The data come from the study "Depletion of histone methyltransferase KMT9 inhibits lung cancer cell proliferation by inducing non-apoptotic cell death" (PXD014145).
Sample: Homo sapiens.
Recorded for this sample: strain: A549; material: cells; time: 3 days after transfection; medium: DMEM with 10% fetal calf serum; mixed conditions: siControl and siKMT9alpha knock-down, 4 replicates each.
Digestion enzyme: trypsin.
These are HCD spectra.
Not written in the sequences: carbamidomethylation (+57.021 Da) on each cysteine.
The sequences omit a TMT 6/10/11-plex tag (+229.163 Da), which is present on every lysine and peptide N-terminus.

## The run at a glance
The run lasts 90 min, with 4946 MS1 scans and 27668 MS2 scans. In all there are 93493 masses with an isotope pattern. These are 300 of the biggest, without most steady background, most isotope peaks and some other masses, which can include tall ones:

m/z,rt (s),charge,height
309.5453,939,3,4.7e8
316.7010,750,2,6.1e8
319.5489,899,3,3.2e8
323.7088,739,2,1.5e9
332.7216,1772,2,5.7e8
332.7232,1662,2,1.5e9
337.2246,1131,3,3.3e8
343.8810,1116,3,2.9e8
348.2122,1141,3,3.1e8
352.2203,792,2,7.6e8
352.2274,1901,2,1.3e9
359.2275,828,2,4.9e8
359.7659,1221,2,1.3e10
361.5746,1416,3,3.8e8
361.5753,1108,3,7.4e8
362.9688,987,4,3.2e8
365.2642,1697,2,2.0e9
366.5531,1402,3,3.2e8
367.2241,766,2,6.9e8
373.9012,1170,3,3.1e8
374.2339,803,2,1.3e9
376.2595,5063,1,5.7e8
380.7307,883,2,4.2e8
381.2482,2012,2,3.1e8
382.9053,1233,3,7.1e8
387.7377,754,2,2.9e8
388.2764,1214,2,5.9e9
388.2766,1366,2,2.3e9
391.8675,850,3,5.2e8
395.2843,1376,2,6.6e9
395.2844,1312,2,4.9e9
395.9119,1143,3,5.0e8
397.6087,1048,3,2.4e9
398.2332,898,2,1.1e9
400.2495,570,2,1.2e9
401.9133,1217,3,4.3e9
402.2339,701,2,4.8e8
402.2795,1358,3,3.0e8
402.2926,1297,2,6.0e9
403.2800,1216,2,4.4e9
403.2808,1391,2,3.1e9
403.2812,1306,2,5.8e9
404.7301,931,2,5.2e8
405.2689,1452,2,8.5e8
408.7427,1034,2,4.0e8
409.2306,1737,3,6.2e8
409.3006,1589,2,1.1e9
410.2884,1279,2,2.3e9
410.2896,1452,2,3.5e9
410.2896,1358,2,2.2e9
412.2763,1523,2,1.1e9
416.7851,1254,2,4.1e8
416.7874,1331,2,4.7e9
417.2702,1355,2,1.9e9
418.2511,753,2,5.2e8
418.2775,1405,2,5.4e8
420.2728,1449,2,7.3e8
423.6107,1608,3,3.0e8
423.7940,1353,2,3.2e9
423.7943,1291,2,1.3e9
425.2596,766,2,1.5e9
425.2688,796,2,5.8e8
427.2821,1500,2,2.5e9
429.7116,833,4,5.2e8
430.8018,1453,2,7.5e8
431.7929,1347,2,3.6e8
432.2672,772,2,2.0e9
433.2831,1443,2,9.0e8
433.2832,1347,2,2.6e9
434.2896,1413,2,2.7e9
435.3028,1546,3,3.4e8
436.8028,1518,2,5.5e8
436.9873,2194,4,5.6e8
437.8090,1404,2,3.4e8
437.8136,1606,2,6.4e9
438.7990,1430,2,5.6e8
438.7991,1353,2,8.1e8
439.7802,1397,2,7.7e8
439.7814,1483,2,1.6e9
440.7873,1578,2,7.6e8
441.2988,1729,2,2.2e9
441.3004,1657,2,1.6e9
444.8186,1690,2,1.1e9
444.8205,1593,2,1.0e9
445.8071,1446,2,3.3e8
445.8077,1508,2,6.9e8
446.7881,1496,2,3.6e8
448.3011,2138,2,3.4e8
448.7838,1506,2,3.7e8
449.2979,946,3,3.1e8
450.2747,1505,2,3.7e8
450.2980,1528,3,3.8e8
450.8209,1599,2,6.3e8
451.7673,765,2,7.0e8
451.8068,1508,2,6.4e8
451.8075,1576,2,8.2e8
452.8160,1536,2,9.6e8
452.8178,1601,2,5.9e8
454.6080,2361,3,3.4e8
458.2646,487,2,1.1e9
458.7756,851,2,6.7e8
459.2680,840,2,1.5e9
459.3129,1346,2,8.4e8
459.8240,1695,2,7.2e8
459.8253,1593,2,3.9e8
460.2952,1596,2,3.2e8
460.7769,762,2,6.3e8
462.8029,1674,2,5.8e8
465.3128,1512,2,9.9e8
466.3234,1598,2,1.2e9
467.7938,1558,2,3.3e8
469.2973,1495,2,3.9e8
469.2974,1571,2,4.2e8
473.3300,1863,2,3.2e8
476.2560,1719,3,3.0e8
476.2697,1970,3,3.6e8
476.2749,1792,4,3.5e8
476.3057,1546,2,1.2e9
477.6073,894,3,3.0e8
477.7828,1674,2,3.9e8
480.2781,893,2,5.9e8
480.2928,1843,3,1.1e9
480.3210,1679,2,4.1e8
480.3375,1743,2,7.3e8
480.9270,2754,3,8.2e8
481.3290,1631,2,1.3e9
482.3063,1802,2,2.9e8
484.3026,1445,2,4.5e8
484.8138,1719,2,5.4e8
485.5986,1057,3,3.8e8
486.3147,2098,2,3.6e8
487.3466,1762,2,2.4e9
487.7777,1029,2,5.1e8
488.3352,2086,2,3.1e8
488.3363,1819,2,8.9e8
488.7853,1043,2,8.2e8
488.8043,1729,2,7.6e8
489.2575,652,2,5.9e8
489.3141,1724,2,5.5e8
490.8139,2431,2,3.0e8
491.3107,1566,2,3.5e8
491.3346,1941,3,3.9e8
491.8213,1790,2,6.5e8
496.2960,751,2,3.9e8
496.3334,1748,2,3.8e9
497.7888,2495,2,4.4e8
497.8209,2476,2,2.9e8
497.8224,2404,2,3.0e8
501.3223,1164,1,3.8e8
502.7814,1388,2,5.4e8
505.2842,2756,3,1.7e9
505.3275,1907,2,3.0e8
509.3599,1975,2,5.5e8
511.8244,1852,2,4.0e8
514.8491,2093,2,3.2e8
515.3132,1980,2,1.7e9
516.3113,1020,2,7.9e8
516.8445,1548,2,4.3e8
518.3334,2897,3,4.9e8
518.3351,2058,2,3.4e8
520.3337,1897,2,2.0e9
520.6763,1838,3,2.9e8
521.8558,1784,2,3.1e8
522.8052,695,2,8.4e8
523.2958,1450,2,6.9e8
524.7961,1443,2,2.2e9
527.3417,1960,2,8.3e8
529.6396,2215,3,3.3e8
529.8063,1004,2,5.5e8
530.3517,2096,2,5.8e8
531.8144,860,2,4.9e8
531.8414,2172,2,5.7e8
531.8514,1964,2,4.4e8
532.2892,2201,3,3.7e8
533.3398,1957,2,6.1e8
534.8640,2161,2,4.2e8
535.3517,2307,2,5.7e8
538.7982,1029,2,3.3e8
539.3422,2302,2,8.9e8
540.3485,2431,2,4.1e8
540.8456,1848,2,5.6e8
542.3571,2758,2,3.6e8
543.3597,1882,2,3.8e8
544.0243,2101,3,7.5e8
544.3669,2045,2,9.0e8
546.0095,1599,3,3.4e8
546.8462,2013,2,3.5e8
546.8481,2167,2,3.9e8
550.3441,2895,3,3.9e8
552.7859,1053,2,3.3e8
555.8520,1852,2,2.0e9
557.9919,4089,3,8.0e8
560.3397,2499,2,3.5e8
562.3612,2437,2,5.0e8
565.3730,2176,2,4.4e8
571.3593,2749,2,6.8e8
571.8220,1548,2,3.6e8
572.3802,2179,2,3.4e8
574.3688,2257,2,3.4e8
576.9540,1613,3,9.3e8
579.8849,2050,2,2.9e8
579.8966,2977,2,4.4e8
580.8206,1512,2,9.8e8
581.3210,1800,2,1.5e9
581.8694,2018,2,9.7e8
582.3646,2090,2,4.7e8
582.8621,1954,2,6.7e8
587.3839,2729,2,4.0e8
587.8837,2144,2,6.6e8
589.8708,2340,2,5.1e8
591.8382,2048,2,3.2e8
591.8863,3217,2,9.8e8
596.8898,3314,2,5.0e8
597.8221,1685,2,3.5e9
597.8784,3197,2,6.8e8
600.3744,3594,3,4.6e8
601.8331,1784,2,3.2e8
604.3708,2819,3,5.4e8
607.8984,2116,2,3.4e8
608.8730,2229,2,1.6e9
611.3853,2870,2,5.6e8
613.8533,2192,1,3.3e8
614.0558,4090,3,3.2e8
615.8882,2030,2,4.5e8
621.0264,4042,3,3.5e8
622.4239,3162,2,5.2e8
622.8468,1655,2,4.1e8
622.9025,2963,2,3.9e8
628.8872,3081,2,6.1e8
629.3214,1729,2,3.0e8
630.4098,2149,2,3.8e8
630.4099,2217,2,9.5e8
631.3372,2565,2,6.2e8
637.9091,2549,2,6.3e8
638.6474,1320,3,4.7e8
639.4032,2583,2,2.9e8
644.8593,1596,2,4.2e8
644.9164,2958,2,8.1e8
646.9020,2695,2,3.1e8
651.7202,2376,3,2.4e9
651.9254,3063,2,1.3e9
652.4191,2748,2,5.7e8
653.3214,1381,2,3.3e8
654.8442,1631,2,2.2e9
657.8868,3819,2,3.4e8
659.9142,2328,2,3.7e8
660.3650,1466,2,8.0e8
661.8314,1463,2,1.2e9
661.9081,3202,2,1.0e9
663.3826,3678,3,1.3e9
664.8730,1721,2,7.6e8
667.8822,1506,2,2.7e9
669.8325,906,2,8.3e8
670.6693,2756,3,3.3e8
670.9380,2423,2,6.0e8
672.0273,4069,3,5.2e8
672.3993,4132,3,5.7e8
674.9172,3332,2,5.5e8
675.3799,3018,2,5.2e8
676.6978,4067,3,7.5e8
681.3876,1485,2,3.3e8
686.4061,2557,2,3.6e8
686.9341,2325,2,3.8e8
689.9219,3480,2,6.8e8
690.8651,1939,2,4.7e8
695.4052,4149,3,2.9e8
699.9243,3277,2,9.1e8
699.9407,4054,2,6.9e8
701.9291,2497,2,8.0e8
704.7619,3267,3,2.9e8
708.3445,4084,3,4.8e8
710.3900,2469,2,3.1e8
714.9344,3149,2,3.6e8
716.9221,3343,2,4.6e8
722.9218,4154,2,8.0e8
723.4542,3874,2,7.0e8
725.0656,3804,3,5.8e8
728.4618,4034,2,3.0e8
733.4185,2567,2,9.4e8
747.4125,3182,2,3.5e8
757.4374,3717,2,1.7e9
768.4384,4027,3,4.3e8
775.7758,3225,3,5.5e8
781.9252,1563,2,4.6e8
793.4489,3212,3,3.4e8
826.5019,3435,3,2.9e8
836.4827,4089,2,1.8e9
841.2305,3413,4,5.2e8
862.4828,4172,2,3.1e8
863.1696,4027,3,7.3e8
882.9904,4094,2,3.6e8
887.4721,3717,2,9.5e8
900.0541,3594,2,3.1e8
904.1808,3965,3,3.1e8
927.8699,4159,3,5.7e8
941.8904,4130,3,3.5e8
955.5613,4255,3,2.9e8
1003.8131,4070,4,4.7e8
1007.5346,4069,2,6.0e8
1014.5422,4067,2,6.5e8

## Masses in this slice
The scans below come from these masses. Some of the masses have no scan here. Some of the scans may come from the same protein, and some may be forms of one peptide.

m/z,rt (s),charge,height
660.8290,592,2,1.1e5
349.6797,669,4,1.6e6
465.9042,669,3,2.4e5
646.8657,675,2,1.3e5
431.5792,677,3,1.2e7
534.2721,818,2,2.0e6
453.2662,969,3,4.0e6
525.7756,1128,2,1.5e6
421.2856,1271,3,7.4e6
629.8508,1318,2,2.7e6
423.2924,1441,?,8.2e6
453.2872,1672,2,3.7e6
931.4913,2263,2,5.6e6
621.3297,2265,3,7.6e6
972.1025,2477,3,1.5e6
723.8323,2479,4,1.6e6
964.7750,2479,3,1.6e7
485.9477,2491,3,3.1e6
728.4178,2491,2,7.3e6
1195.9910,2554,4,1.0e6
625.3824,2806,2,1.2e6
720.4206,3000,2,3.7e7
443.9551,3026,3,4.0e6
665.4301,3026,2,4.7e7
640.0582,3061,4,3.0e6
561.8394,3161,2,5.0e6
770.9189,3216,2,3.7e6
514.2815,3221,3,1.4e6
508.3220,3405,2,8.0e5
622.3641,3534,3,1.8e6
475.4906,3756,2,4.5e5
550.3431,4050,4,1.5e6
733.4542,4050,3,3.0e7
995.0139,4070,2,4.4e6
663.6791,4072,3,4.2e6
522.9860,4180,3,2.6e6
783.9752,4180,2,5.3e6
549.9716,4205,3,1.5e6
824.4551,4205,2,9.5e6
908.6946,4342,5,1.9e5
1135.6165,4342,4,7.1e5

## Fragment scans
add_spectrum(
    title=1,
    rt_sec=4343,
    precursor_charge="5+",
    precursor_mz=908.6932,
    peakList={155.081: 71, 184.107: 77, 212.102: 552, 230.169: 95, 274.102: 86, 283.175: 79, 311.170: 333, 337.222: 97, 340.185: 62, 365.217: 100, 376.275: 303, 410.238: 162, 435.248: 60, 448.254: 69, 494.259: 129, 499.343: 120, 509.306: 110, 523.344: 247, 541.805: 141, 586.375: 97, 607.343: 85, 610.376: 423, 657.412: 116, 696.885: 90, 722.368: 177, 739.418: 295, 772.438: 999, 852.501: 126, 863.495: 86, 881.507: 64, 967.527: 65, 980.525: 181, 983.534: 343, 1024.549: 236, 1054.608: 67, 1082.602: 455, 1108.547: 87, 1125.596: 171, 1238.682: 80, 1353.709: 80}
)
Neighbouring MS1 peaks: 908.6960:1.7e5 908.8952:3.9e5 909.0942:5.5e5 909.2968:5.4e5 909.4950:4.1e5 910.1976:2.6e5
Peak identities: 155.08 = internal PG; 184.11 = internal PN-CO; 212.10 = internal PN; 230.17 = cleaved tag; 274.10 = internal SAD; 311.17 = internal PNV; 340.19 = internal PLE; 365.22 = internal PGPL; 376.28 = y1; 410.24 = internal VPNV; 494.26 = internal PGPLE; 499.34 = b3; 509.31 = internal PNVVV; 523.34 = y2; 586.38 = b4; 607.34 = internal PGPLEL; 610.38 = y3; 657.41 = b5; 739.42 = y4; 772.44 = b6; 852.50 = y5; 967.53 = y6; 980.53 = y16²⁺; 983.53 = b8; 1024.55 = y7; 1054.61 = a9; 1082.60 = b9; 1125.60 = y8; 1238.68 = y9; 1353.71 = y10
Matches:
1. VAVSADPNVPNVVVTGLTLVCSSAPGPLELDLTGDLESFK, probability 0.90

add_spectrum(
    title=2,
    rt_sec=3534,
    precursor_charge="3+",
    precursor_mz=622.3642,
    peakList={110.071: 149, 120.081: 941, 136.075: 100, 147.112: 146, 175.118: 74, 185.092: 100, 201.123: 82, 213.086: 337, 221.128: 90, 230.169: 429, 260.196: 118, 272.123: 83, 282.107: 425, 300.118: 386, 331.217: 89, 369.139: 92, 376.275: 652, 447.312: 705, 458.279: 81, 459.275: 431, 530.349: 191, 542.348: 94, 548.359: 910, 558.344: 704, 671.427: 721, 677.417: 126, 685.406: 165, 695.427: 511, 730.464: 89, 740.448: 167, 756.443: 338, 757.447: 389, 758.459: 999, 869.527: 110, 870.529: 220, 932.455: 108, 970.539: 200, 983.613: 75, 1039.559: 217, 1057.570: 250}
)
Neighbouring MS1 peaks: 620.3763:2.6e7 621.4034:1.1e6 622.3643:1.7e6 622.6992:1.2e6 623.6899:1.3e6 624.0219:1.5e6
Peak identities: 120.08 = imm(F); 185.09 = internal SP; 201.12 = internal LS; 213.09 = internal PD; 230.17 = cleaved tag; 282.11 = internal SPD-H2O; 300.12 = internal SPD; 331.22 = b1; 376.28 = y1; 447.31 = y2; 459.28 = b2; 530.35 = a3; 548.36 = y3; 558.34 = b3; 671.43 = b4; 677.42 = y4-H2O; 695.43 = y4; 730.46 = a5; 740.45 = b5-H2O; 758.46 = b5; 970.54 = b7; 1039.56 = b8-H2O; 1057.57 = b8
Matches:
1. TQVLSPDSLFTAK, probability 0.99

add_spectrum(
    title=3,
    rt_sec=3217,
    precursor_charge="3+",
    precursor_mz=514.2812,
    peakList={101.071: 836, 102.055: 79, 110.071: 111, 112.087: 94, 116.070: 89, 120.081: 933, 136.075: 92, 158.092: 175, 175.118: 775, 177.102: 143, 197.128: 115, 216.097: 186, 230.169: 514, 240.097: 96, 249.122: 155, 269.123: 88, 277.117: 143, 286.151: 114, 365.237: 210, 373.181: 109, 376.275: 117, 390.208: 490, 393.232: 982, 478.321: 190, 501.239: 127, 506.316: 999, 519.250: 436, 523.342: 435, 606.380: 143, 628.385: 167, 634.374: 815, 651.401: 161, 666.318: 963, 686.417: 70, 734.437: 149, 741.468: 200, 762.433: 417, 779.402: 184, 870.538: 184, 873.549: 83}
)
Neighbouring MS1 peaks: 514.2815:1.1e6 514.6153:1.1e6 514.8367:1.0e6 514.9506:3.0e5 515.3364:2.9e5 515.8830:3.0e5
Peak identities: 101.07 = imm(Q); 102.06 = imm(E); 112.09 = imm(R-NH3); 120.08 = imm(F); 136.08 = imm(Y); 158.09 = y1-NH3; 175.12 = y1; 216.10 = internal SQ; 230.17 = cleaved tag; 249.12 = internal FE-CO; 277.12 = internal FE; 286.15 = y2-NH3; 365.24 = a1; 373.18 = y3-NH3; 390.21 = y3; 393.23 = b1; 478.32 = a2; 501.24 = y4-H2O; 506.32 = b2; 519.25 = y4; 606.38 = a3; 634.37 = b3; 666.32 = y5; 734.44 = a4; 762.43 = b4; 779.40 = y6
Matches:
1. YLQQIFESQR, probability 0.99

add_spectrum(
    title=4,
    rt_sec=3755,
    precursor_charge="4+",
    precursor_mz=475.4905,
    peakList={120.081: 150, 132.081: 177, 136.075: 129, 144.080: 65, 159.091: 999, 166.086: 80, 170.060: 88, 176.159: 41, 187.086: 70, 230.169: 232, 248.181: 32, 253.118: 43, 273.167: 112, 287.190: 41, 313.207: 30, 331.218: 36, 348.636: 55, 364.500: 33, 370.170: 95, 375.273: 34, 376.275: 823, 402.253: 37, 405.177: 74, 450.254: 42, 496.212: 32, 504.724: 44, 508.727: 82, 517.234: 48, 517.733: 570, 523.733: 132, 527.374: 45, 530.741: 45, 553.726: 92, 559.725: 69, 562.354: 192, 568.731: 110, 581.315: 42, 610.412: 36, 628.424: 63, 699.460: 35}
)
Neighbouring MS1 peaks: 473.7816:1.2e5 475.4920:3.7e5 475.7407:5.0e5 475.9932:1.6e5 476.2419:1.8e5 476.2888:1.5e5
Peak identities: none
Matches: no confident match

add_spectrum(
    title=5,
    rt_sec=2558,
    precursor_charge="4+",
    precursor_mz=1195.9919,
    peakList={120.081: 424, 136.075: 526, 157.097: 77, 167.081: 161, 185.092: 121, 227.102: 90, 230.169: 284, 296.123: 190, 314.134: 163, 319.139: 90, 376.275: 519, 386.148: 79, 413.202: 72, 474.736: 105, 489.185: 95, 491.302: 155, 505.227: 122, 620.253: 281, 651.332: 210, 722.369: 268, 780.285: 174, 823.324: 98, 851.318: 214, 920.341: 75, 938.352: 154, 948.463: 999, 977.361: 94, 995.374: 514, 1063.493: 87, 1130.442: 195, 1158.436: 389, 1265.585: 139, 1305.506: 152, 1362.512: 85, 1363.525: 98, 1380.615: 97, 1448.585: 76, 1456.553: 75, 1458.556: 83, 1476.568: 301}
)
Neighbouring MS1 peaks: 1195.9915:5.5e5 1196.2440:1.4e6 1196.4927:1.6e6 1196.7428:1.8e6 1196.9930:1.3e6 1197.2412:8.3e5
Peak identities: 120.08 = imm(F); 136.08 = imm(Y); 157.10 = internal VG; 167.08 = internal PS-H2O; 185.09 = internal PS; 227.10 = internal PE; 230.17 = cleaved tag; 296.12 = internal PSE-H2O; 314.13 = internal PSE; 319.14 = internal FGN; 376.28 = y1; 386.15 = internal CQP; 413.20 = internal PSEV; 474.74 = y6²⁺; 491.30 = y2; 505.23 = b2; 620.25 = b3; 651.33 = y3; 722.37 = y4; 780.29 = b4; 823.32 = a5; 851.32 = b5; 920.34 = b6-H2O; 938.35 = b6; 948.46 = y6; 977.36 = b7-H2O; 995.37 = b7; 1063.49 = y7; 1130.44 = a8; 1158.44 = b8; 1265.59 = y9; 1305.51 = b9; 1380.62 = y10; 1458.56 = b11-H2O; 1476.57 = b11
Matches:
1. CDDCASGYFGNPSEVGGSCQPCQCHNNIDTTDPEACDK, probability 0.90

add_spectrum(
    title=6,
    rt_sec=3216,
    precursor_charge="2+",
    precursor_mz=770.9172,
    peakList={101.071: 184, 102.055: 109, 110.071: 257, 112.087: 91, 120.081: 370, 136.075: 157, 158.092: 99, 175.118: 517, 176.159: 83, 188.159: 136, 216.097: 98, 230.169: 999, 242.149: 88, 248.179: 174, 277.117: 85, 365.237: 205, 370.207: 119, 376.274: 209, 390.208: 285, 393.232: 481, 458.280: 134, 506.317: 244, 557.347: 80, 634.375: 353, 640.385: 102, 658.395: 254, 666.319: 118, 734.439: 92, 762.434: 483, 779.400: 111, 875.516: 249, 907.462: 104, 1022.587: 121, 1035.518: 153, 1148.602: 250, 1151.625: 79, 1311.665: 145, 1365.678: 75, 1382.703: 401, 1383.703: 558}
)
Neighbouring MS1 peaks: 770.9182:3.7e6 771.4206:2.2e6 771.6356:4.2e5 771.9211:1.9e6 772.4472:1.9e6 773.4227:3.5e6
The same neutral mass as scan 3, at another charge and at about the same time. Shared peaks include scan 3's b1, b2, b3, b4, y1, y3, y5 and y6.
Peak identities: 101.07 = imm(Q); 102.06 = imm(E); 112.09 = imm(R-NH3); 120.08 = imm(F); 136.08 = imm(Y); 158.09 = y1-NH3; 175.12 = y1; 216.10 = internal SQ; 230.17 = cleaved tag; 242.15 = internal LQ; 277.12 = internal FE; 365.24 = a1; 370.21 = internal LQQ; 390.21 = y3; 393.23 = b1; 506.32 = b2; 634.38 = b3; 666.32 = y5; 734.44 = a4; 762.43 = b4; 779.40 = y6; 875.52 = b5; 907.46 = y7; 1022.59 = b6; 1035.52 = y8; 1148.60 = y9; 1151.63 = b7
Matches:
1. YLQQIFESQR, probability 0.99

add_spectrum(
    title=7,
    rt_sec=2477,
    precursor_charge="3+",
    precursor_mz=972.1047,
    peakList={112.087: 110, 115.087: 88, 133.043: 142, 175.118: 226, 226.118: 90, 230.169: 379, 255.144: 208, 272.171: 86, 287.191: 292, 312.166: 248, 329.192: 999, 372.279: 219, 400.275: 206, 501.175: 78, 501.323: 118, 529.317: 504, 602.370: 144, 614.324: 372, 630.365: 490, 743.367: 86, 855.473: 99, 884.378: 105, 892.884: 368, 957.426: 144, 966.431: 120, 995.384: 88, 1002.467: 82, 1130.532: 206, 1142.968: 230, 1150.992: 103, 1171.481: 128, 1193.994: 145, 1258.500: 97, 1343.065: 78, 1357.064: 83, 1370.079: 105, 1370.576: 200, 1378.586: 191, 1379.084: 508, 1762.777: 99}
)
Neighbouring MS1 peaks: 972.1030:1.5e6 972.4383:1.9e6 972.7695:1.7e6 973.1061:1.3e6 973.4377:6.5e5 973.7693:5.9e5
Peak identities: 112.09 = imm(R-NH3); 133.04 = imm(C(cam)); 175.12 = y1; 226.12 = internal PQ; 230.17 = cleaved tag; 255.14 = y2-NH3; 272.17 = y2; 287.19 = b1; 312.17 = y3-NH3; 329.19 = y3; 372.28 = a2; 400.28 = b2; 501.32 = a3; 529.32 = b3; 602.37 = a4; 614.32 = y6; 630.37 = b4; 743.37 = y7; 855.47 = b6; 966.43 = precursor-NH3³⁺; 1002.47 = y9; 1142.97 = y20²⁺; 1762.78 = y16
Matches:
1. GIETPQCDQSTGQCVCVEGVEGPR + a sodium ion in place of a proton (+21.982 Da) (site open), probability 0.90

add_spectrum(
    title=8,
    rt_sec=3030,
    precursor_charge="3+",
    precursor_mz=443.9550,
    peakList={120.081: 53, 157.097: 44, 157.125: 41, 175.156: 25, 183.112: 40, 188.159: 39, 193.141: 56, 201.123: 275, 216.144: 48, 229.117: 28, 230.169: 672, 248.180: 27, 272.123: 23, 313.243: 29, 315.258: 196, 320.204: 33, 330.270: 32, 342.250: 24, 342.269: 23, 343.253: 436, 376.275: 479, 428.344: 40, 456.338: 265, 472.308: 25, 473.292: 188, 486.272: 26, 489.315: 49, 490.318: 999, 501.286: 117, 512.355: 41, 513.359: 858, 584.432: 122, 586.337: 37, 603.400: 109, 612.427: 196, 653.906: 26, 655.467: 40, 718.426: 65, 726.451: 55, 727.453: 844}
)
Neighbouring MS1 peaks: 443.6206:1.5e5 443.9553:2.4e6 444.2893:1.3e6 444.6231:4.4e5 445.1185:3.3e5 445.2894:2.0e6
Peak identities: 157.10 = internal GV; 201.12 = internal DI-CO; 229.12 = internal DI; 230.17 = cleaved tag; 272.12 = internal GVD; 315.26 = a1; 343.25 = b1; 376.28 = y1; 428.34 = a2; 456.34 = b2; 472.31 = y2-H2O; 473.29 = y2-NH3; 490.32 = y2; 513.36 = b3; 584.43 = a4; 603.40 = y3; 612.43 = b4; 718.43 = y4; 727.45 = b5
Matches:
1. IIGVDINK, probability 0.99

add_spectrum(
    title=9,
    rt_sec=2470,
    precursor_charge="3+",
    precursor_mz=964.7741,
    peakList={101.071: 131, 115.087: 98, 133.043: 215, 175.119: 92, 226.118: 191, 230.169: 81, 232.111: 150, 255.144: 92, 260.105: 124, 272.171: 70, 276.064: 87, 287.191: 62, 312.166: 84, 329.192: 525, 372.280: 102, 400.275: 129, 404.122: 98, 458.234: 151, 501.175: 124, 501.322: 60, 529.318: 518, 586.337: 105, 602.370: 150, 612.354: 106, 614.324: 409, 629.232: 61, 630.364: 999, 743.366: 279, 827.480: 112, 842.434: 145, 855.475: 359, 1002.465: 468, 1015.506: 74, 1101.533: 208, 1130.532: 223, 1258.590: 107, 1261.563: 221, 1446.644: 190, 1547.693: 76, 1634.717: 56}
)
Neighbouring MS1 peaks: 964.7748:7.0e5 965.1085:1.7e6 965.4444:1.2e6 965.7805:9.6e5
Compared with scan 7, this peptide measures about 21.99 Da lighter. Shared peaks include scan 7's b4, b6, y1, y2, y3, y6, y7 and y9.
Peak identities: 101.07 = imm(Q); 133.04 = imm(C(cam)); 175.12 = y1; 226.12 = internal PQ; 230.17 = cleaved tag; 232.11 = internal CV-CO; 255.14 = y2-NH3; 260.11 = internal CV; 272.17 = y2; 276.06 = internal CD; 287.19 = b1; 312.17 = y3-NH3; 329.19 = y3; 372.28 = a2; 400.28 = b2; 404.12 = internal QCD; 458.23 = y4; 501.18 = internal PQCD; 501.32 = a3; 529.32 = b3; 602.37 = a4; 612.35 = b4-H2O; 614.32 = y6; 629.23 = internal PQCDQ; 630.36 = b4; 743.37 = y7; 827.48 = a6; 842.43 = y8; 855.48 = b6; 1002.47 = y9; 1015.51 = b7; 1101.53 = y10; 1130.53 = b8; 1258.59 = b9; 1261.56 = y11; 1446.64 = y13; 1547.69 = y14; 1634.72 = y15
Matches:
1. GIETPQCDQSTGQCVCVEGVEGPR, probability 0.99

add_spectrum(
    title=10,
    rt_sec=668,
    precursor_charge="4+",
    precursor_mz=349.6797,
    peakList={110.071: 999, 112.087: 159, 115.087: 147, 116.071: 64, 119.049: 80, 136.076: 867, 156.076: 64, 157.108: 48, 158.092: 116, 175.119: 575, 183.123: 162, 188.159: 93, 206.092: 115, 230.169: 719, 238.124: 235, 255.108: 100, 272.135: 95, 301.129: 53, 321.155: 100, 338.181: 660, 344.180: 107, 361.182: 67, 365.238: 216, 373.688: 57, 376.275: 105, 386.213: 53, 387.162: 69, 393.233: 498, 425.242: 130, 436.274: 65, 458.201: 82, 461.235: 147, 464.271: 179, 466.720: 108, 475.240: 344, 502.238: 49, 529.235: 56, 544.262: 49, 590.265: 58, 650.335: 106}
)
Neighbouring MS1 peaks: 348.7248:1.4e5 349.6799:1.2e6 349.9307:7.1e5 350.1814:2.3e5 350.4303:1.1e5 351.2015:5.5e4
Peak identities: 110.07 = imm(H); 112.09 = imm(R-NH3); 136.08 = imm(Y); 157.11 = y1-H2O; 158.09 = y1-NH3; 175.12 = y1; 230.17 = cleaved tag; 238.12 = y3²⁺; 272.14 = internal DR; 301.13 = internal HY; 321.16 = y2-NH3; 338.18 = y2; 365.24 = a1; 373.69 = y5²⁺; 387.16 = internal DRN[Deamidated]; 393.23 = b1; 436.27 = a2; 458.20 = internal ADRN[Deamidated]; 461.24 = b6²⁺; 464.27 = b2; 466.72 = y7²⁺; 475.24 = y3; 502.24 = y8²⁺; 590.27 = y4; 650.34 = b4
Matches:
1. YAADRN[Deamidated]HYR, probability 0.99

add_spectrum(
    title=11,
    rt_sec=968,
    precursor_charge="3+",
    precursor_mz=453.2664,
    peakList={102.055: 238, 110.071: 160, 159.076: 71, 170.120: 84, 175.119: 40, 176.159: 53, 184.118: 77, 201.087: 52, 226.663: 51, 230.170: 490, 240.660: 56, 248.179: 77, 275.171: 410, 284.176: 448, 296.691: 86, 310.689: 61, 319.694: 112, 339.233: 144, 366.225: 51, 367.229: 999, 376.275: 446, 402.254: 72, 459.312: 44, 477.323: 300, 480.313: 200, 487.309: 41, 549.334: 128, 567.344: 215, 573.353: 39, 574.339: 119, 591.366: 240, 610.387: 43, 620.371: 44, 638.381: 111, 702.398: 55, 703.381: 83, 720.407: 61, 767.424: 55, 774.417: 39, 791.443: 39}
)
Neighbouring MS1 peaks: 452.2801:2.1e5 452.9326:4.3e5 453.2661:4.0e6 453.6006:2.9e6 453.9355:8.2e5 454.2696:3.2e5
Peak identities: 102.06 = imm(E); 110.07 = imm(H); 159.08 = internal SA; 184.12 = b1²⁺; 201.09 = internal AE; 230.17 = cleaved tag; 240.66 = b2²⁺; 275.17 = b3-H2O²⁺; 284.18 = b3²⁺; 310.69 = b4-H2O²⁺; 319.69 = b4²⁺; 339.23 = a1; 367.23 = b1; 376.28 = y1; 459.31 = y2-H2O; 477.32 = y2; 480.31 = b2; 549.33 = b3-H2O; 567.34 = b3; 573.35 = y3-H2O; 574.34 = y3-NH3; 591.37 = y3; 610.39 = a4; 620.37 = b4-H2O; 638.38 = b4; 702.40 = y4-H2O; 703.38 = y4-NH3; 720.41 = y4; 767.42 = b5; 774.42 = y5-NH3; 791.44 = y5
Matches:
1. HISAENTK, probability 0.99

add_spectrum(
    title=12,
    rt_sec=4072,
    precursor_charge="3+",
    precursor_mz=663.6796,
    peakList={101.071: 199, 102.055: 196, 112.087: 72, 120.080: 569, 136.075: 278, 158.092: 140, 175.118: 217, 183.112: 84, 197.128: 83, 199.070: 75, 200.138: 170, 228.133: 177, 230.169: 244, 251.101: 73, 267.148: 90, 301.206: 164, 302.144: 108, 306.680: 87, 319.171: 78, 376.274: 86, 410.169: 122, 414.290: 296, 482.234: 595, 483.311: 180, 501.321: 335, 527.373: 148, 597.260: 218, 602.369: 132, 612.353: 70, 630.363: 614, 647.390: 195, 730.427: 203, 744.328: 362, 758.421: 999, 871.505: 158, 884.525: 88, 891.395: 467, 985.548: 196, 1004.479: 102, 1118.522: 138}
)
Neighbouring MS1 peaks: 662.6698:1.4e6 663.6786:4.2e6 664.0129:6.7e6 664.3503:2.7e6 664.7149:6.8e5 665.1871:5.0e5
Peak identities: 101.07 = imm(Q); 102.06 = imm(E); 112.09 = imm(R-NH3); 120.08 = imm(F); 136.08 = imm(Y); 158.09 = y1-NH3; 175.12 = y1; 200.14 = internal IN-CO; 228.13 = internal IN; 230.17 = cleaved tag; 251.10 = internal YS; 301.21 = b1; 302.14 = y3-NH3; 319.17 = y3; 410.17 = internal FFD; 414.29 = b2; 482.23 = y4; 483.31 = b3-H2O; 501.32 = b3; 597.26 = y5; 602.37 = a4; 612.35 = b4-H2O; 630.36 = b4; 730.43 = a5; 744.33 = y6; 758.42 = b5; 871.51 = b6; 891.40 = y7; 985.55 = b7; 1004.48 = y8; 1118.52 = y9
Matches:
1. ALSEQINIFFDYSGR, probability 0.99

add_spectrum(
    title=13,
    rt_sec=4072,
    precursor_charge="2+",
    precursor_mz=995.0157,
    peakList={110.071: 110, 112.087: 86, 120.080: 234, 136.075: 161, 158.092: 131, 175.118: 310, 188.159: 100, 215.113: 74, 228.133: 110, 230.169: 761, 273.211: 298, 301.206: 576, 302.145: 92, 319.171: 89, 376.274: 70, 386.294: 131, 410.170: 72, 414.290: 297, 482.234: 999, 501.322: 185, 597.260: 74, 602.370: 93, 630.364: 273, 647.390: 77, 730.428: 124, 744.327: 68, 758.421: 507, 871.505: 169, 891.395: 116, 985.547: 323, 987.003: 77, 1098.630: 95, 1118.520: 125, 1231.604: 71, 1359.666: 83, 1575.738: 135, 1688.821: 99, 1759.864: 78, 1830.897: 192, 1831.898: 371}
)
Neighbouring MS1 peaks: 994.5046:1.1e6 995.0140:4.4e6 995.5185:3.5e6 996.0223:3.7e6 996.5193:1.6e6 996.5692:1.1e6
The same neutral mass as scan 12, at another charge and at about the same time. Recurring here: scan 12's b7, y1, y3, y4, y5, y6, y7 and y9.
Peak identities: 112.09 = imm(R-NH3); 120.08 = imm(F); 136.08 = imm(Y); 158.09 = y1-NH3; 175.12 = y1; 215.11 = y2-NH3; 228.13 = internal IN; 230.17 = cleaved tag; 273.21 = a1; 301.21 = b1; 302.15 = y3-NH3; 319.17 = y3; 386.29 = a2; 410.17 = internal FFD; 414.29 = b2; 482.23 = y4; 501.32 = b3; 597.26 = y5; 602.37 = a4; 630.36 = b4; 730.43 = a5; 744.33 = y6; 758.42 = b5; 871.51 = b6; 891.40 = y7; 985.55 = b7; 1098.63 = b8; 1118.52 = y9; 1231.60 = y10; 1359.67 = y11; 1575.74 = y13; 1688.82 = y14
Matches:
1. ALSEQINIFFDYSGR, probability 0.99

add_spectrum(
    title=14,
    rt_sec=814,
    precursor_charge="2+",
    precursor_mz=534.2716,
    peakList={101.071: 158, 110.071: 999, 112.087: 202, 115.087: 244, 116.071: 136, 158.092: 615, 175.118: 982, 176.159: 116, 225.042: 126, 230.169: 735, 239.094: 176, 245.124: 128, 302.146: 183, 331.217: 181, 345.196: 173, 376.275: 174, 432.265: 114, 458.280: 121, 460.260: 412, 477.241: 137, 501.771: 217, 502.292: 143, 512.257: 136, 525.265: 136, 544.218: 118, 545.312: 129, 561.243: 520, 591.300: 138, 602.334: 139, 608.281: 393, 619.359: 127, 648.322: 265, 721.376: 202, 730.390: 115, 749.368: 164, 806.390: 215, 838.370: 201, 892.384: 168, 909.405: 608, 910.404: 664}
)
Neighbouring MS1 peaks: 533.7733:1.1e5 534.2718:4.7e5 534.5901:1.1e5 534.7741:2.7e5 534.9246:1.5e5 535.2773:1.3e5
Peak identities: 112.09 = imm(R-NH3); 158.09 = y1-NH3; 175.12 = y1; 230.17 = cleaved tag; 245.12 = y2-NH3; 302.15 = y3-NH3; 331.22 = b1; 432.27 = a2; 460.26 = b2; 477.24 = y5; 525.27 = precursor-H2O²⁺; 591.30 = b3; 608.28 = y6; 648.32 = b4; 721.38 = a5; 749.37 = b5; 806.39 = b6
Matches:
1. TEMGTGSR, probability 0.99

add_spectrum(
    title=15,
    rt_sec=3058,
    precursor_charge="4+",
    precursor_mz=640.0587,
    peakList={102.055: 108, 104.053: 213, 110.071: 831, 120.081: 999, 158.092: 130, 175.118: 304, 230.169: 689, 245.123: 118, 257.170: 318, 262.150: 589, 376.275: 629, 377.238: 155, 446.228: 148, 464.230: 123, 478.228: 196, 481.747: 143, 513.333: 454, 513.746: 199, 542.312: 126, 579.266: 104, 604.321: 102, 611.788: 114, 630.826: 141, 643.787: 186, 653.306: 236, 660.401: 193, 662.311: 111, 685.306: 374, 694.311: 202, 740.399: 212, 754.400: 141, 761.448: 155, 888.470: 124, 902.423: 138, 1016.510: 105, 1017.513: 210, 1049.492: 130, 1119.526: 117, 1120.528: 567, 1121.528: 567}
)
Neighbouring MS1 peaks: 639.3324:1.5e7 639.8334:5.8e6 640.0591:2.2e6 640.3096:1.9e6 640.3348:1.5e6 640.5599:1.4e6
Peak identities: 102.06 = imm(E); 104.05 = imm(M); 110.07 = imm(H); 120.08 = imm(F); 230.17 = cleaved tag; 257.17 = y2²⁺; 376.28 = y1; 478.23 = b6²⁺; 513.33 = y2; 513.75 = b7²⁺; 542.31 = b3; 579.27 = b8²⁺; 643.79 = b9²⁺; 660.40 = y3; 685.31 = b10-H2O²⁺; 694.31 = b10²⁺; 761.45 = y4
Matches:
1. PSQM[Oxidation]EHAMETMMFTFHK, probability 0.99

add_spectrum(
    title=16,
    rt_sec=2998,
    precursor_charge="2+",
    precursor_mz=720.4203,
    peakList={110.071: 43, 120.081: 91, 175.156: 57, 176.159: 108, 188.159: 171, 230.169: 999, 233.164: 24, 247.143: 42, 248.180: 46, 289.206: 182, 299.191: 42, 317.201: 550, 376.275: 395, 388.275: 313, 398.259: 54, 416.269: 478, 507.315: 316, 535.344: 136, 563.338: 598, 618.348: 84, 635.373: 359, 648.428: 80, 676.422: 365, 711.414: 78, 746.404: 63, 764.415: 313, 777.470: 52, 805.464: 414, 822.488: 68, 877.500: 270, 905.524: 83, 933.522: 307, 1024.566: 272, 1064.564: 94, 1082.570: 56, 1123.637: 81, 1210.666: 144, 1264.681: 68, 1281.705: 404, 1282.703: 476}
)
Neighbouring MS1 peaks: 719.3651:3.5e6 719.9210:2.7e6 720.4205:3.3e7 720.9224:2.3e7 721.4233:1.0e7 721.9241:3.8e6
Peak identities: 120.08 = imm(F); 230.17 = cleaved tag; 247.14 = internal VF; 289.21 = a1; 317.20 = b1; 376.28 = y1; 388.28 = a2; 398.26 = b2-H2O; 416.27 = b2; 507.32 = y2; 535.34 = a3; 563.34 = b3; 618.35 = y3-NH3; 635.37 = y3; 648.43 = a4; 676.42 = b4; 711.41 = precursor-H2O²⁺; 746.40 = y4-H2O; 764.42 = y4; 777.47 = a5; 805.46 = b5; 877.50 = y5; 905.52 = a6; 933.52 = b6; 1024.57 = y6; 1064.56 = b7; 1123.64 = y7
Matches:
1. SVFLEQMK, probability 0.99

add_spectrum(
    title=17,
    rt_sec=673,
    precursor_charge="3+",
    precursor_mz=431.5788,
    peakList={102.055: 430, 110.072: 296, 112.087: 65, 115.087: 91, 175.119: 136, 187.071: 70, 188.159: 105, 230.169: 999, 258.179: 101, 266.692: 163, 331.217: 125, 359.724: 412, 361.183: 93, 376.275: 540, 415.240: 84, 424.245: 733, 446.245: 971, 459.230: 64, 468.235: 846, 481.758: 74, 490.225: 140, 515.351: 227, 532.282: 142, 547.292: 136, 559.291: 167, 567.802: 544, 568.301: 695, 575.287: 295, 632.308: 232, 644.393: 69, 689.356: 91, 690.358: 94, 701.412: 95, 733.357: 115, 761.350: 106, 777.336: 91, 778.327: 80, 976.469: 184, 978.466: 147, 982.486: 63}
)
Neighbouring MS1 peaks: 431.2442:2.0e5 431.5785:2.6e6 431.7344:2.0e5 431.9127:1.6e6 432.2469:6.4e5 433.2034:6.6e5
Peak identities: 102.06 = imm(E); 112.09 = imm(R-NH3); 187.07 = internal EG; 230.17 = cleaved tag; 258.18 = y2-NH3²⁺; 266.69 = y2²⁺; 331.22 = b1; 359.72 = y4²⁺; 376.28 = y1; 415.24 = y5-H2O²⁺; 424.25 = y5²⁺; 446.25 = b2; 459.23 = b6²⁺; 481.76 = y6²⁺; 515.35 = y2-NH3; 547.29 = a3; 575.29 = b3; 632.31 = b4; 644.39 = y3-NH3; 701.41 = y4-NH3; 733.36 = a5; 761.35 = b5
Matches:
1. TDEGERK, probability 0.99

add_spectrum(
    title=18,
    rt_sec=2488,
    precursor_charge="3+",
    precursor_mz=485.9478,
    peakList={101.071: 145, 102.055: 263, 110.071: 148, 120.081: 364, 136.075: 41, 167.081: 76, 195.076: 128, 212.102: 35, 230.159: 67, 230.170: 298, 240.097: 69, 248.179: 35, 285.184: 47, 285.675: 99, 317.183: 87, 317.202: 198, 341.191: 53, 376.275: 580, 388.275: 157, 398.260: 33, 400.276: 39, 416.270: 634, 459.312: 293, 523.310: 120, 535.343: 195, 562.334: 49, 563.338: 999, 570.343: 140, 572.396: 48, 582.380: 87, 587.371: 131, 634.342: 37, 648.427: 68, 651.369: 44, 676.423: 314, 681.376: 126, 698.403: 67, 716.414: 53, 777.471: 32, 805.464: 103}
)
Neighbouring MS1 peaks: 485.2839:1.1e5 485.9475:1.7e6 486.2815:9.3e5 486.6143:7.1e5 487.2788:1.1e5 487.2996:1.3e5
Compared with scan 16, the neutral mass is about 16.00 Da heavier. Recurring here: scan 16's b1, b2, b3, b4, b5 and y1. Shifted by that mass: that scan's y2 to 523.31, y3 to 651.37.
Peak identities: 101.07 = imm(Q); 102.06 = imm(E); 120.08 = imm(F); 230.17 = cleaved tag; 317.20 = b1; 376.28 = y1; 388.28 = a2; 398.26 = b2-H2O; 416.27 = b2; 459.31 = y2-CH4SO; 523.31 = y2; 535.34 = a3; 563.34 = b3; 587.37 = y3-CH4SO; 634.34 = y3-NH3; 648.43 = a4; 651.37 = y3; 676.42 = b4; 716.41 = y4-CH4SO; 777.47 = a5; 805.46 = b5
Matches:
1. SVFLEQM[Oxidation]K, probability 0.99

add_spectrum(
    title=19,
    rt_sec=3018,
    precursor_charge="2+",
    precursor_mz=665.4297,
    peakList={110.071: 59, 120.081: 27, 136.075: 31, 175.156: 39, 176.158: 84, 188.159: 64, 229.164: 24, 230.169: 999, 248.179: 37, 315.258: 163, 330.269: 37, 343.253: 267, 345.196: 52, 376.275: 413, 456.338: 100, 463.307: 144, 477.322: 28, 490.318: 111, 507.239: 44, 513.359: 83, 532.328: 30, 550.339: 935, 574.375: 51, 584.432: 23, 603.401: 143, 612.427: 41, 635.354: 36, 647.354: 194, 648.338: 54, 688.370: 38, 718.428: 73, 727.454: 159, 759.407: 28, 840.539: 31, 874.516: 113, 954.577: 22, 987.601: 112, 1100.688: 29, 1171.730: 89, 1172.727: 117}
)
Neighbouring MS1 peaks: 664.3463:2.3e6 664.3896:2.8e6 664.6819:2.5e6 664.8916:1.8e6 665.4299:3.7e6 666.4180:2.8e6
Same neutral mass as scan 8, in a different charge state and at about the same time. Recurring here: that scan's b2, b3, b4, b5, y1, y2, y3 and y4.
Peak identities: 230.17 = cleaved tag; 315.26 = a1; 343.25 = b1; 376.28 = y1; 456.34 = b2; 490.32 = y2; 513.36 = b3; 584.43 = a4; 603.40 = y3; 612.43 = b4; 718.43 = y4; 727.45 = b5; 840.54 = b6; 874.52 = y6; 954.58 = b7; 987.60 = y7
Matches:
1. IIGVDINK, probability 0.99

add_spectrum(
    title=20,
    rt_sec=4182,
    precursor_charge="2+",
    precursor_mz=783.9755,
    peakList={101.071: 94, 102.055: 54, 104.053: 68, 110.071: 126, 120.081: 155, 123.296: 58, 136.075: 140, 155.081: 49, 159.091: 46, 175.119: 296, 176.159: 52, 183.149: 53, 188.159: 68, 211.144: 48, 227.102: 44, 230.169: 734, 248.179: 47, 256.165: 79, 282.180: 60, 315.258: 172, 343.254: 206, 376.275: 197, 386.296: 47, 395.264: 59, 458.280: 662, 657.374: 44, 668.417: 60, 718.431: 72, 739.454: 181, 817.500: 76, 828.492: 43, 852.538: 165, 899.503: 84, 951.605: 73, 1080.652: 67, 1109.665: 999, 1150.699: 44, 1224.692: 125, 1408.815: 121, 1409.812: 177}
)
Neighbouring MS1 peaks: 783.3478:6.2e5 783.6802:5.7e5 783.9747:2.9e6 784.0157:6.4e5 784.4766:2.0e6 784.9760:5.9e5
Peak identities: 101.07 = imm(Q); 102.06 = imm(E); 175.12 = y1; 183.15 = internal PL-CO; 211.14 = internal PL; 230.17 = cleaved tag; 282.18 = internal PLA; 315.26 = a1; 343.25 = b1; 395.26 = internal PLAL; 458.28 = b2; 668.42 = b4; 739.45 = b5; 828.49 = y7; 852.54 = b6; 951.61 = b7; 1109.67 = y10; 1150.70 = b9; 1224.69 = y11
Matches:
1. IDPLALVQAIER, probability 0.99

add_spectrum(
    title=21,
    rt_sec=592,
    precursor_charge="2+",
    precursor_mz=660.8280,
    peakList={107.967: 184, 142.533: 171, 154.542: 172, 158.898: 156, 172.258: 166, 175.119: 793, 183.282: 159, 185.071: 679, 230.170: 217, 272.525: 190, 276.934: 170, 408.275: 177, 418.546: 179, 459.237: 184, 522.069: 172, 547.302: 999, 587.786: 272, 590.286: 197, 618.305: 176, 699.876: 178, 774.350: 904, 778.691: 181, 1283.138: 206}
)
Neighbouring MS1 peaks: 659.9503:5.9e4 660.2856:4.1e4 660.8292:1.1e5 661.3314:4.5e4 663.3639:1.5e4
Peak identities: none
Matches: unassigned

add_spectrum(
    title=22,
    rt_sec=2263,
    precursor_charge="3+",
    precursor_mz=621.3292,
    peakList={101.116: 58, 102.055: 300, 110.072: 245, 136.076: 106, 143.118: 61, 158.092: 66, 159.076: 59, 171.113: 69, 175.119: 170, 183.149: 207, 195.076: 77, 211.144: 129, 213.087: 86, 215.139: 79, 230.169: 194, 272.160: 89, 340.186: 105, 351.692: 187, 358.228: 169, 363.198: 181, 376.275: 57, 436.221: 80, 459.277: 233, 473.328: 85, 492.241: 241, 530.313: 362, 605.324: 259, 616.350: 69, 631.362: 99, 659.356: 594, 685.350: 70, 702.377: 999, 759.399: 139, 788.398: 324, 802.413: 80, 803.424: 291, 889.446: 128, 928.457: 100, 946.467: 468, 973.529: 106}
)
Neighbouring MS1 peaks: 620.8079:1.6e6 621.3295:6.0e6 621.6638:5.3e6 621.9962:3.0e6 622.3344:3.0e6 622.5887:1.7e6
Peak identities: 102.06 = imm(E); 143.12 = internal GL-CO; 158.09 = y1-NH3; 159.08 = internal TG; 171.11 = internal GL; 175.12 = y1; 183.15 = internal PL-CO; 211.14 = internal PL; 215.14 = internal LT; 230.17 = cleaved tag; 272.16 = internal TGL; 340.19 = internal PLE; 351.69 = y6²⁺; 358.23 = b1; 363.20 = y3; 459.28 = b2; 492.24 = y4; 530.31 = b3; 605.32 = y5; 631.36 = a4; 659.36 = b4; 685.35 = y6-NH3; 702.38 = y6; 788.40 = b5; 803.42 = y7; 889.45 = b6; 928.46 = b7-H2O; 946.47 = b7; 973.53 = y9
Matches:
1. QTAEETGLTPLETSR, probability 0.99

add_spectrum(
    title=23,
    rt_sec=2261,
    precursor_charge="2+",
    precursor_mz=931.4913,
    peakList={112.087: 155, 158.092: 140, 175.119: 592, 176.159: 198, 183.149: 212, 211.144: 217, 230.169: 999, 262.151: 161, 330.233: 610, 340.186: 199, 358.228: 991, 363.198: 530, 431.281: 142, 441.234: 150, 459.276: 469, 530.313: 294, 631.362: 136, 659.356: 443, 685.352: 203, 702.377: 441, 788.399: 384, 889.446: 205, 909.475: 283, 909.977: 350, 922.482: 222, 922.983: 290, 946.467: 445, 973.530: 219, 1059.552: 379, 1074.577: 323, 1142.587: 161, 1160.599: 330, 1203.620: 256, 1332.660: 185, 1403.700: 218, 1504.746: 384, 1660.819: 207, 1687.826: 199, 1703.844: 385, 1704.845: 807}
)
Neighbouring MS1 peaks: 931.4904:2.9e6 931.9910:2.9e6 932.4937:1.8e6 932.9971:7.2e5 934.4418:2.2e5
The same neutral mass as scan 22, at another charge and at about the same time. The peaks in common include that scan's b4, b5, b6, b7, y1, y3, y6 and y9.
Peak identities: 112.09 = imm(R-NH3); 158.09 = y1-NH3; 175.12 = y1; 183.15 = internal PL-CO; 211.14 = internal PL; 230.17 = cleaved tag; 262.15 = y2; 330.23 = a1; 340.19 = internal PLE; 358.23 = b1; 363.20 = y3; 431.28 = a2; 441.23 = internal TPLE; 459.28 = b2; 530.31 = b3; 631.36 = a4; 659.36 = b4; 685.35 = y6-NH3; 702.38 = y6; 788.40 = b5; 889.45 = b6; 922.48 = precursor-H2O²⁺; 922.98 = precursor-NH3²⁺; 946.47 = b7; 973.53 = y9; 1059.55 = b8; 1074.58 = y10; 1142.59 = b9-H2O; 1160.60 = b9; 1203.62 = y11; 1332.66 = y12; 1403.70 = y13; 1504.75 = y14
Matches:
1. QTAEETGLTPLETSR, probability 0.99

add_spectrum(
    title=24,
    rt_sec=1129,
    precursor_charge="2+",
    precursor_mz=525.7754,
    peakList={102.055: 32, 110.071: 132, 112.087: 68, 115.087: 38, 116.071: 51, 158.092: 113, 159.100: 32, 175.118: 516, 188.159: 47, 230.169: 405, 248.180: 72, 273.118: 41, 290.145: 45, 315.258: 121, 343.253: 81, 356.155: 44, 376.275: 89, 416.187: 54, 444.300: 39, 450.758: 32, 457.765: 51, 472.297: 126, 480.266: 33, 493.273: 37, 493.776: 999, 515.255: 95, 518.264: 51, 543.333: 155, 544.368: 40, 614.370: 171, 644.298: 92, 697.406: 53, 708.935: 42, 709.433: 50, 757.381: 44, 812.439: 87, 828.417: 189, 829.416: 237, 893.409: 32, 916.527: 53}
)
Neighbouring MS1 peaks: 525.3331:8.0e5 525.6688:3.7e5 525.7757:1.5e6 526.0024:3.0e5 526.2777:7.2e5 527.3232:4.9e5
Peak identities: 102.06 = imm(E); 112.09 = imm(R-NH3); 158.09 = y1-NH3; 175.12 = y1; 230.17 = cleaved tag; 273.12 = y2-NH3; 290.15 = y2; 315.26 = a1; 343.25 = b1; 444.30 = a2; 472.30 = b2; 493.78 = precursor-CH4SO²⁺; 515.26 = y5-CH4SO; 543.33 = b3; 614.37 = b4; 644.30 = y6-CH4SO; 697.41 = b5-CH4SO
Matches:
1. IEAAM[Oxidation]DR, probability 0.90

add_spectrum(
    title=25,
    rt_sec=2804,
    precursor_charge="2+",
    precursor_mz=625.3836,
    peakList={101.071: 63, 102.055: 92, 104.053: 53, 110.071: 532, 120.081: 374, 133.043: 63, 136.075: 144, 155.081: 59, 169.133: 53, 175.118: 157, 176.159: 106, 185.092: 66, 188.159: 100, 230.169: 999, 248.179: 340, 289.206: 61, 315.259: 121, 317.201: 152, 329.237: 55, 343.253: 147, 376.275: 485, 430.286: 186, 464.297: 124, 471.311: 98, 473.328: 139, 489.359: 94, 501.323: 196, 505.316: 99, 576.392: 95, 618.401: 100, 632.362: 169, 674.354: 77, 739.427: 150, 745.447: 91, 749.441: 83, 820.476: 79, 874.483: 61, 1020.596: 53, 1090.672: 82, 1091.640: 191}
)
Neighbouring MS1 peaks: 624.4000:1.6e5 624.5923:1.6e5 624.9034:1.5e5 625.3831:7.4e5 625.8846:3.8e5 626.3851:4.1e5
Peak identities: 102.06 = imm(E); 104.05 = imm(M); 230.17 = cleaved tag; 289.21 = a1; 317.20 = b1; 376.28 = y1; 430.29 = b2; 473.33 = a3; 501.32 = b3; 505.32 = y2; 618.40 = y3; 632.36 = b4; 745.45 = b5; 749.44 = y4; 820.48 = y5; 874.48 = b6
Matches:
1. SLAMLEK, probability 0.99

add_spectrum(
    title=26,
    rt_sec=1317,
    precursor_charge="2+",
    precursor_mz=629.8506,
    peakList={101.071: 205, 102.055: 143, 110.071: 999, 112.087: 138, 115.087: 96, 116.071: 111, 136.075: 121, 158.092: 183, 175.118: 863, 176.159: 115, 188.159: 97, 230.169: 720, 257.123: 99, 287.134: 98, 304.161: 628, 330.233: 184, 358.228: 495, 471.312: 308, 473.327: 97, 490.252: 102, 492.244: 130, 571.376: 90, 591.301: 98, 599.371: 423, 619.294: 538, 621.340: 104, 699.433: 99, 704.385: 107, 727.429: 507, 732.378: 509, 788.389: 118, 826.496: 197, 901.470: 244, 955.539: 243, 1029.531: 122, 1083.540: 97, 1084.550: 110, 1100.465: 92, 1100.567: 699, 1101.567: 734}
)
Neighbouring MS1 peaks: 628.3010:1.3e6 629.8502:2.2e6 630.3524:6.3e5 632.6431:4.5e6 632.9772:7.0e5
Peak identities: 101.07 = imm(Q); 102.06 = imm(E); 112.09 = imm(R-NH3); 158.09 = y1-NH3; 175.12 = y1; 230.17 = cleaved tag; 257.12 = internal QQ; 287.13 = y2-NH3; 304.16 = y2; 330.23 = a1; 358.23 = b1; 471.31 = b2; 571.38 = a3; 599.37 = b3; 621.34 = precursor-NH3²⁺; 699.43 = a4; 727.43 = b4; 788.39 = y6; 826.50 = b5; 901.47 = y7; 955.54 = b6
Matches:
1. QLQQVEER, probability 0.99

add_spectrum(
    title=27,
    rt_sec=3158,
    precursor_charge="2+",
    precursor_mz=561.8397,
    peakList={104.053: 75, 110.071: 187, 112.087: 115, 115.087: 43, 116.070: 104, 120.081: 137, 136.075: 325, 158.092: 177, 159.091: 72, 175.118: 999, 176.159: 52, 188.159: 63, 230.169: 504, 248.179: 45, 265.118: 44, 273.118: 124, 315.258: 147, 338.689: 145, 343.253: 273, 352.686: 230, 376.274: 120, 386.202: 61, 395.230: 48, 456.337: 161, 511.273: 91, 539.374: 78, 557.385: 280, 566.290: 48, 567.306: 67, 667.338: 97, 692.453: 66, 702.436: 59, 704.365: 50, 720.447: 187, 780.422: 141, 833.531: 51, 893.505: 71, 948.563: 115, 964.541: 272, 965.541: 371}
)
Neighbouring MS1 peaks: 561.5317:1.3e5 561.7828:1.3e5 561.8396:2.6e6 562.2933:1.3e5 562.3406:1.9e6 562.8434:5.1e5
Peak identities: 112.09 = imm(R-NH3); 136.08 = imm(Y); 158.09 = y1-NH3; 175.12 = y1; 230.17 = cleaved tag; 265.12 = internal TY; 273.12 = y2-NH3; 315.26 = a1; 343.25 = b1; 386.20 = y3-NH3; 456.34 = b2; 539.37 = b3-H2O; 557.39 = b3; 566.29 = y4; 667.34 = y5; 692.45 = a4; 702.44 = b4-H2O; 720.45 = b4; 780.42 = y6; 833.53 = b5; 948.56 = b6
Matches:
1. LLTYLDR, probability 0.99

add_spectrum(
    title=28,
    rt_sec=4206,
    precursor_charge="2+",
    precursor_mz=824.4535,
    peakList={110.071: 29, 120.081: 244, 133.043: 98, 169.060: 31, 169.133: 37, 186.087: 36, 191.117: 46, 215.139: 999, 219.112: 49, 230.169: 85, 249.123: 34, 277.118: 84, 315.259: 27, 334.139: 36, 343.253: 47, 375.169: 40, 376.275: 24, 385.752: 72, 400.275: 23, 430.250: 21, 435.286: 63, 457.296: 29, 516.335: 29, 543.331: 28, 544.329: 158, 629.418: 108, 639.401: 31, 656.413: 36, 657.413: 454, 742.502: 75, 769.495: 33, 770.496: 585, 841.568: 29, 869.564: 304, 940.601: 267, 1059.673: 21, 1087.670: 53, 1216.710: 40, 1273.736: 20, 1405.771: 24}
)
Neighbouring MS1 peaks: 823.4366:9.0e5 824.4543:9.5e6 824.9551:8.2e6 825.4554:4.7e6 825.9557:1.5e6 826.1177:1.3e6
Peak identities: 120.08 = imm(F); 133.04 = imm(C(cam)); 191.12 = internal AF-CO; 215.14 = y2; 219.11 = internal AF; 230.17 = cleaved tag; 249.12 = internal FE-CO; 277.12 = internal FE; 315.26 = a1; 334.14 = internal FEG; 343.25 = b1; 375.17 = y3; 400.28 = b2; 457.30 = b3; 516.34 = a4; 544.33 = b4; 629.42 = a5; 639.40 = b5-H2O; 657.41 = b5; 742.50 = a6; 770.50 = b6; 841.57 = a7; 869.56 = b7; 940.60 = b8; 1059.67 = a9; 1087.67 = b9; 1216.71 = b10; 1273.74 = b11
Matches:
1. LGGSLIVAFEGCPV, probability 0.99

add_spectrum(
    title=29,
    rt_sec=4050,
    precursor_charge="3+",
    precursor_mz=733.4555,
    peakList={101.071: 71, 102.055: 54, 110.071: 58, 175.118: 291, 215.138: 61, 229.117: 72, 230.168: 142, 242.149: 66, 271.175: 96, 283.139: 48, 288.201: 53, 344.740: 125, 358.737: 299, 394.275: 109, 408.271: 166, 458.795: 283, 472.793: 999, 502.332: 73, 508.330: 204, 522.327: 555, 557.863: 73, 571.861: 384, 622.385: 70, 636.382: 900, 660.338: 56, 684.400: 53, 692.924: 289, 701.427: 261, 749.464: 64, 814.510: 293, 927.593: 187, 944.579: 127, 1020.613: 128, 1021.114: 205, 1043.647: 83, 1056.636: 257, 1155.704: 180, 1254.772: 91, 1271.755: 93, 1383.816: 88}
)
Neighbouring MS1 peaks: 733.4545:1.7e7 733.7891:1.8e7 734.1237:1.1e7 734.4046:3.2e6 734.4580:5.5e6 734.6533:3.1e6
Peak identities: 101.07 = imm(Q); 102.06 = imm(E); 175.12 = y1; 215.14 = internal TI; 229.12 = internal EV; 230.17 = cleaved tag; 242.15 = internal IQ; 271.18 = y2-NH3; 288.20 = y2; 358.74 = b2²⁺; 408.27 = b3²⁺; 472.79 = b4²⁺; 502.33 = y4; 522.33 = b5²⁺; 571.86 = b6²⁺; 636.38 = b7²⁺; 684.40 = y6-NH3; 692.92 = b8²⁺; 701.43 = y6; 749.46 = b9²⁺; 814.51 = y7; 927.59 = y8; 944.58 = b4; 1043.65 = b5; 1056.64 = y9; 1155.70 = y10; 1254.77 = y11; 1271.76 = b7; 1383.82 = y12
Matches:
1. KEVEVVEIIQATIIR, probability 0.99

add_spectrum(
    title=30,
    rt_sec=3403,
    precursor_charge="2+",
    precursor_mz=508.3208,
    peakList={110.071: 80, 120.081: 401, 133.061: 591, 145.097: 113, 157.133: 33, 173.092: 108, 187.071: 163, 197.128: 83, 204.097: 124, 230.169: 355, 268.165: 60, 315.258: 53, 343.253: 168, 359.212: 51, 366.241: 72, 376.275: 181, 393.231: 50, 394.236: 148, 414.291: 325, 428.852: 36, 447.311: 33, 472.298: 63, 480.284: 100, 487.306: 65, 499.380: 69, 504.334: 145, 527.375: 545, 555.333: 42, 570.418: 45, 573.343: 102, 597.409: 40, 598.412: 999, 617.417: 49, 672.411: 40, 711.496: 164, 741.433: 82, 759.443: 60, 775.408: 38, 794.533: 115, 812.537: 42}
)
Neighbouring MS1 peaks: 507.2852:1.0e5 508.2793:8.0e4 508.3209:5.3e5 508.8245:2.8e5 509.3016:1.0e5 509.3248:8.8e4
Peak identities: 133.06 = y1; 145.10 = internal TA-CO; 173.09 = internal TA; 187.07 = y2-NH3; 204.10 = y2; 230.17 = cleaved tag; 315.26 = a1; 343.25 = b1; 414.29 = b2; 499.38 = a3; 527.38 = b3; 570.42 = a4; 598.41 = b4; 711.50 = b5; 794.53 = b6-H2O; 812.54 = b6
Matches:
1. LAIAITAN, probability 0.99

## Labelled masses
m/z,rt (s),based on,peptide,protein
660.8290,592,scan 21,not assigned,-
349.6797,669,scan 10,YAADRN[Deamidated]HYR,YBX1
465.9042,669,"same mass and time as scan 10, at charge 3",YAADRN[Deamidated]HYR,YBX1
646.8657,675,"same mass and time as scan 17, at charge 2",TDEGERK,LAMB1
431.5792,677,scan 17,TDEGERK,LAMB1
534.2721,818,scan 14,TEMGTGSR,CIC
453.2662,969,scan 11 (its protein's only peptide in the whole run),HISAENTK,PROCR (rests on one peptide)
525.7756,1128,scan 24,IEAAM[Oxidation]DR,AFDN
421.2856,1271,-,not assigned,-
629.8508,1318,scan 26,QLQQVEER,MICAL3
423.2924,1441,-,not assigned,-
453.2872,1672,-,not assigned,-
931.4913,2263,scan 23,QTAEETGLTPLETSR,CDC16
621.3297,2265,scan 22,QTAEETGLTPLETSR,CDC16
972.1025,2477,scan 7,"GIETPQCDQSTGQCVCVEGVEGPR plus a sodium ion in place of a proton (+21.982 Da), site not determined",LAMB1
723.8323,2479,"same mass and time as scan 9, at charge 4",GIETPQCDQSTGQCVCVEGVEGPR,LAMB1
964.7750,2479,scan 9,GIETPQCDQSTGQCVCVEGVEGPR,LAMB1
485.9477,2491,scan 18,SVFLEQM[Oxidation]K,BZW1
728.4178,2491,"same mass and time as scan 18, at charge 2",SVFLEQM[Oxidation]K,BZW1
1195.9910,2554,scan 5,CDDCASGYFGNPSEVGGSCQPCQCHNNIDTTDPEACDK,LAMB1
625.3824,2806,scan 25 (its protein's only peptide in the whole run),SLAMLEK,RAD9A (rests on one peptide)
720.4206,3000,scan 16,SVFLEQMK,BZW1
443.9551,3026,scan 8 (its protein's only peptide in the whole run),IIGVDINK,ADH5 (rests on one peptide)
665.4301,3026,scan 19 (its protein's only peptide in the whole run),IIGVDINK,ADH5 (rests on one peptide)
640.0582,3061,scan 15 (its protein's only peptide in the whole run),PSQM[Oxidation]EHAMETMMFTFHK,S100A10 (rests on one peptide)
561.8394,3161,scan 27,LLTYLDR,NBAS
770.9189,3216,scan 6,YLQQIFESQR,SMARCD1
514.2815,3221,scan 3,YLQQIFESQR,SMARCD1
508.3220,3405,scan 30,LAIAITAN,MICAL3 (or a close relative)
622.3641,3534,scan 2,TQVLSPDSLFTAK,AFDN
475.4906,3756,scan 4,not assigned,-
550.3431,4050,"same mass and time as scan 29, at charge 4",KEVEVVEIIQATIIR,MVP
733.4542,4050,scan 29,KEVEVVEIIQATIIR,MVP
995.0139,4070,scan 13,ALSEQINIFFDYSGR,DYNC1I2
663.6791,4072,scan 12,ALSEQINIFFDYSGR,DYNC1I2
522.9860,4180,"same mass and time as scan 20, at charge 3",IDPLALVQAIER,TRIP12
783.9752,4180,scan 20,IDPLALVQAIER,TRIP12
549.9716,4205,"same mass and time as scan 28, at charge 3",LGGSLIVAFEGCPV,DSTN
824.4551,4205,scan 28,LGGSLIVAFEGCPV,DSTN
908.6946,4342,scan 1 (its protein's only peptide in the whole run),VAVSADPNVPNVVVTGLTLVCSSAPGPLELDLTGDLESFK,ARHGDIA (rests on one peptide)
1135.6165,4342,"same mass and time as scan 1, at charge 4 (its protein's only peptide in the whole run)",VAVSADPNVPNVVVTGLTLVCSSAPGPLELDLTGDLESFK,ARHGDIA (rests on one peptide)

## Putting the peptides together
- Scans 2 and 24: 2 peptides of Afadin (AFDN, P55196). These scans cover residues 1292-1298 and 1717-1729 of its 1824 residues.
- Scans 5, 7, 9 and 17: 3 peptides of Laminin subunit beta-1 (LAMB1, P07942). These scans cover residues 955-992, 1138-1161 and 1418-1424 of its 1786 residues.
- Scans 26 and 30: 2 peptides of [F-actin]-monooxygenase MICAL3 (MICAL3, Q7RTP6). These scans cover residues 241-248 and 1857-1864 of its 2002 residues. 1 of the peptides could also come from a close relative.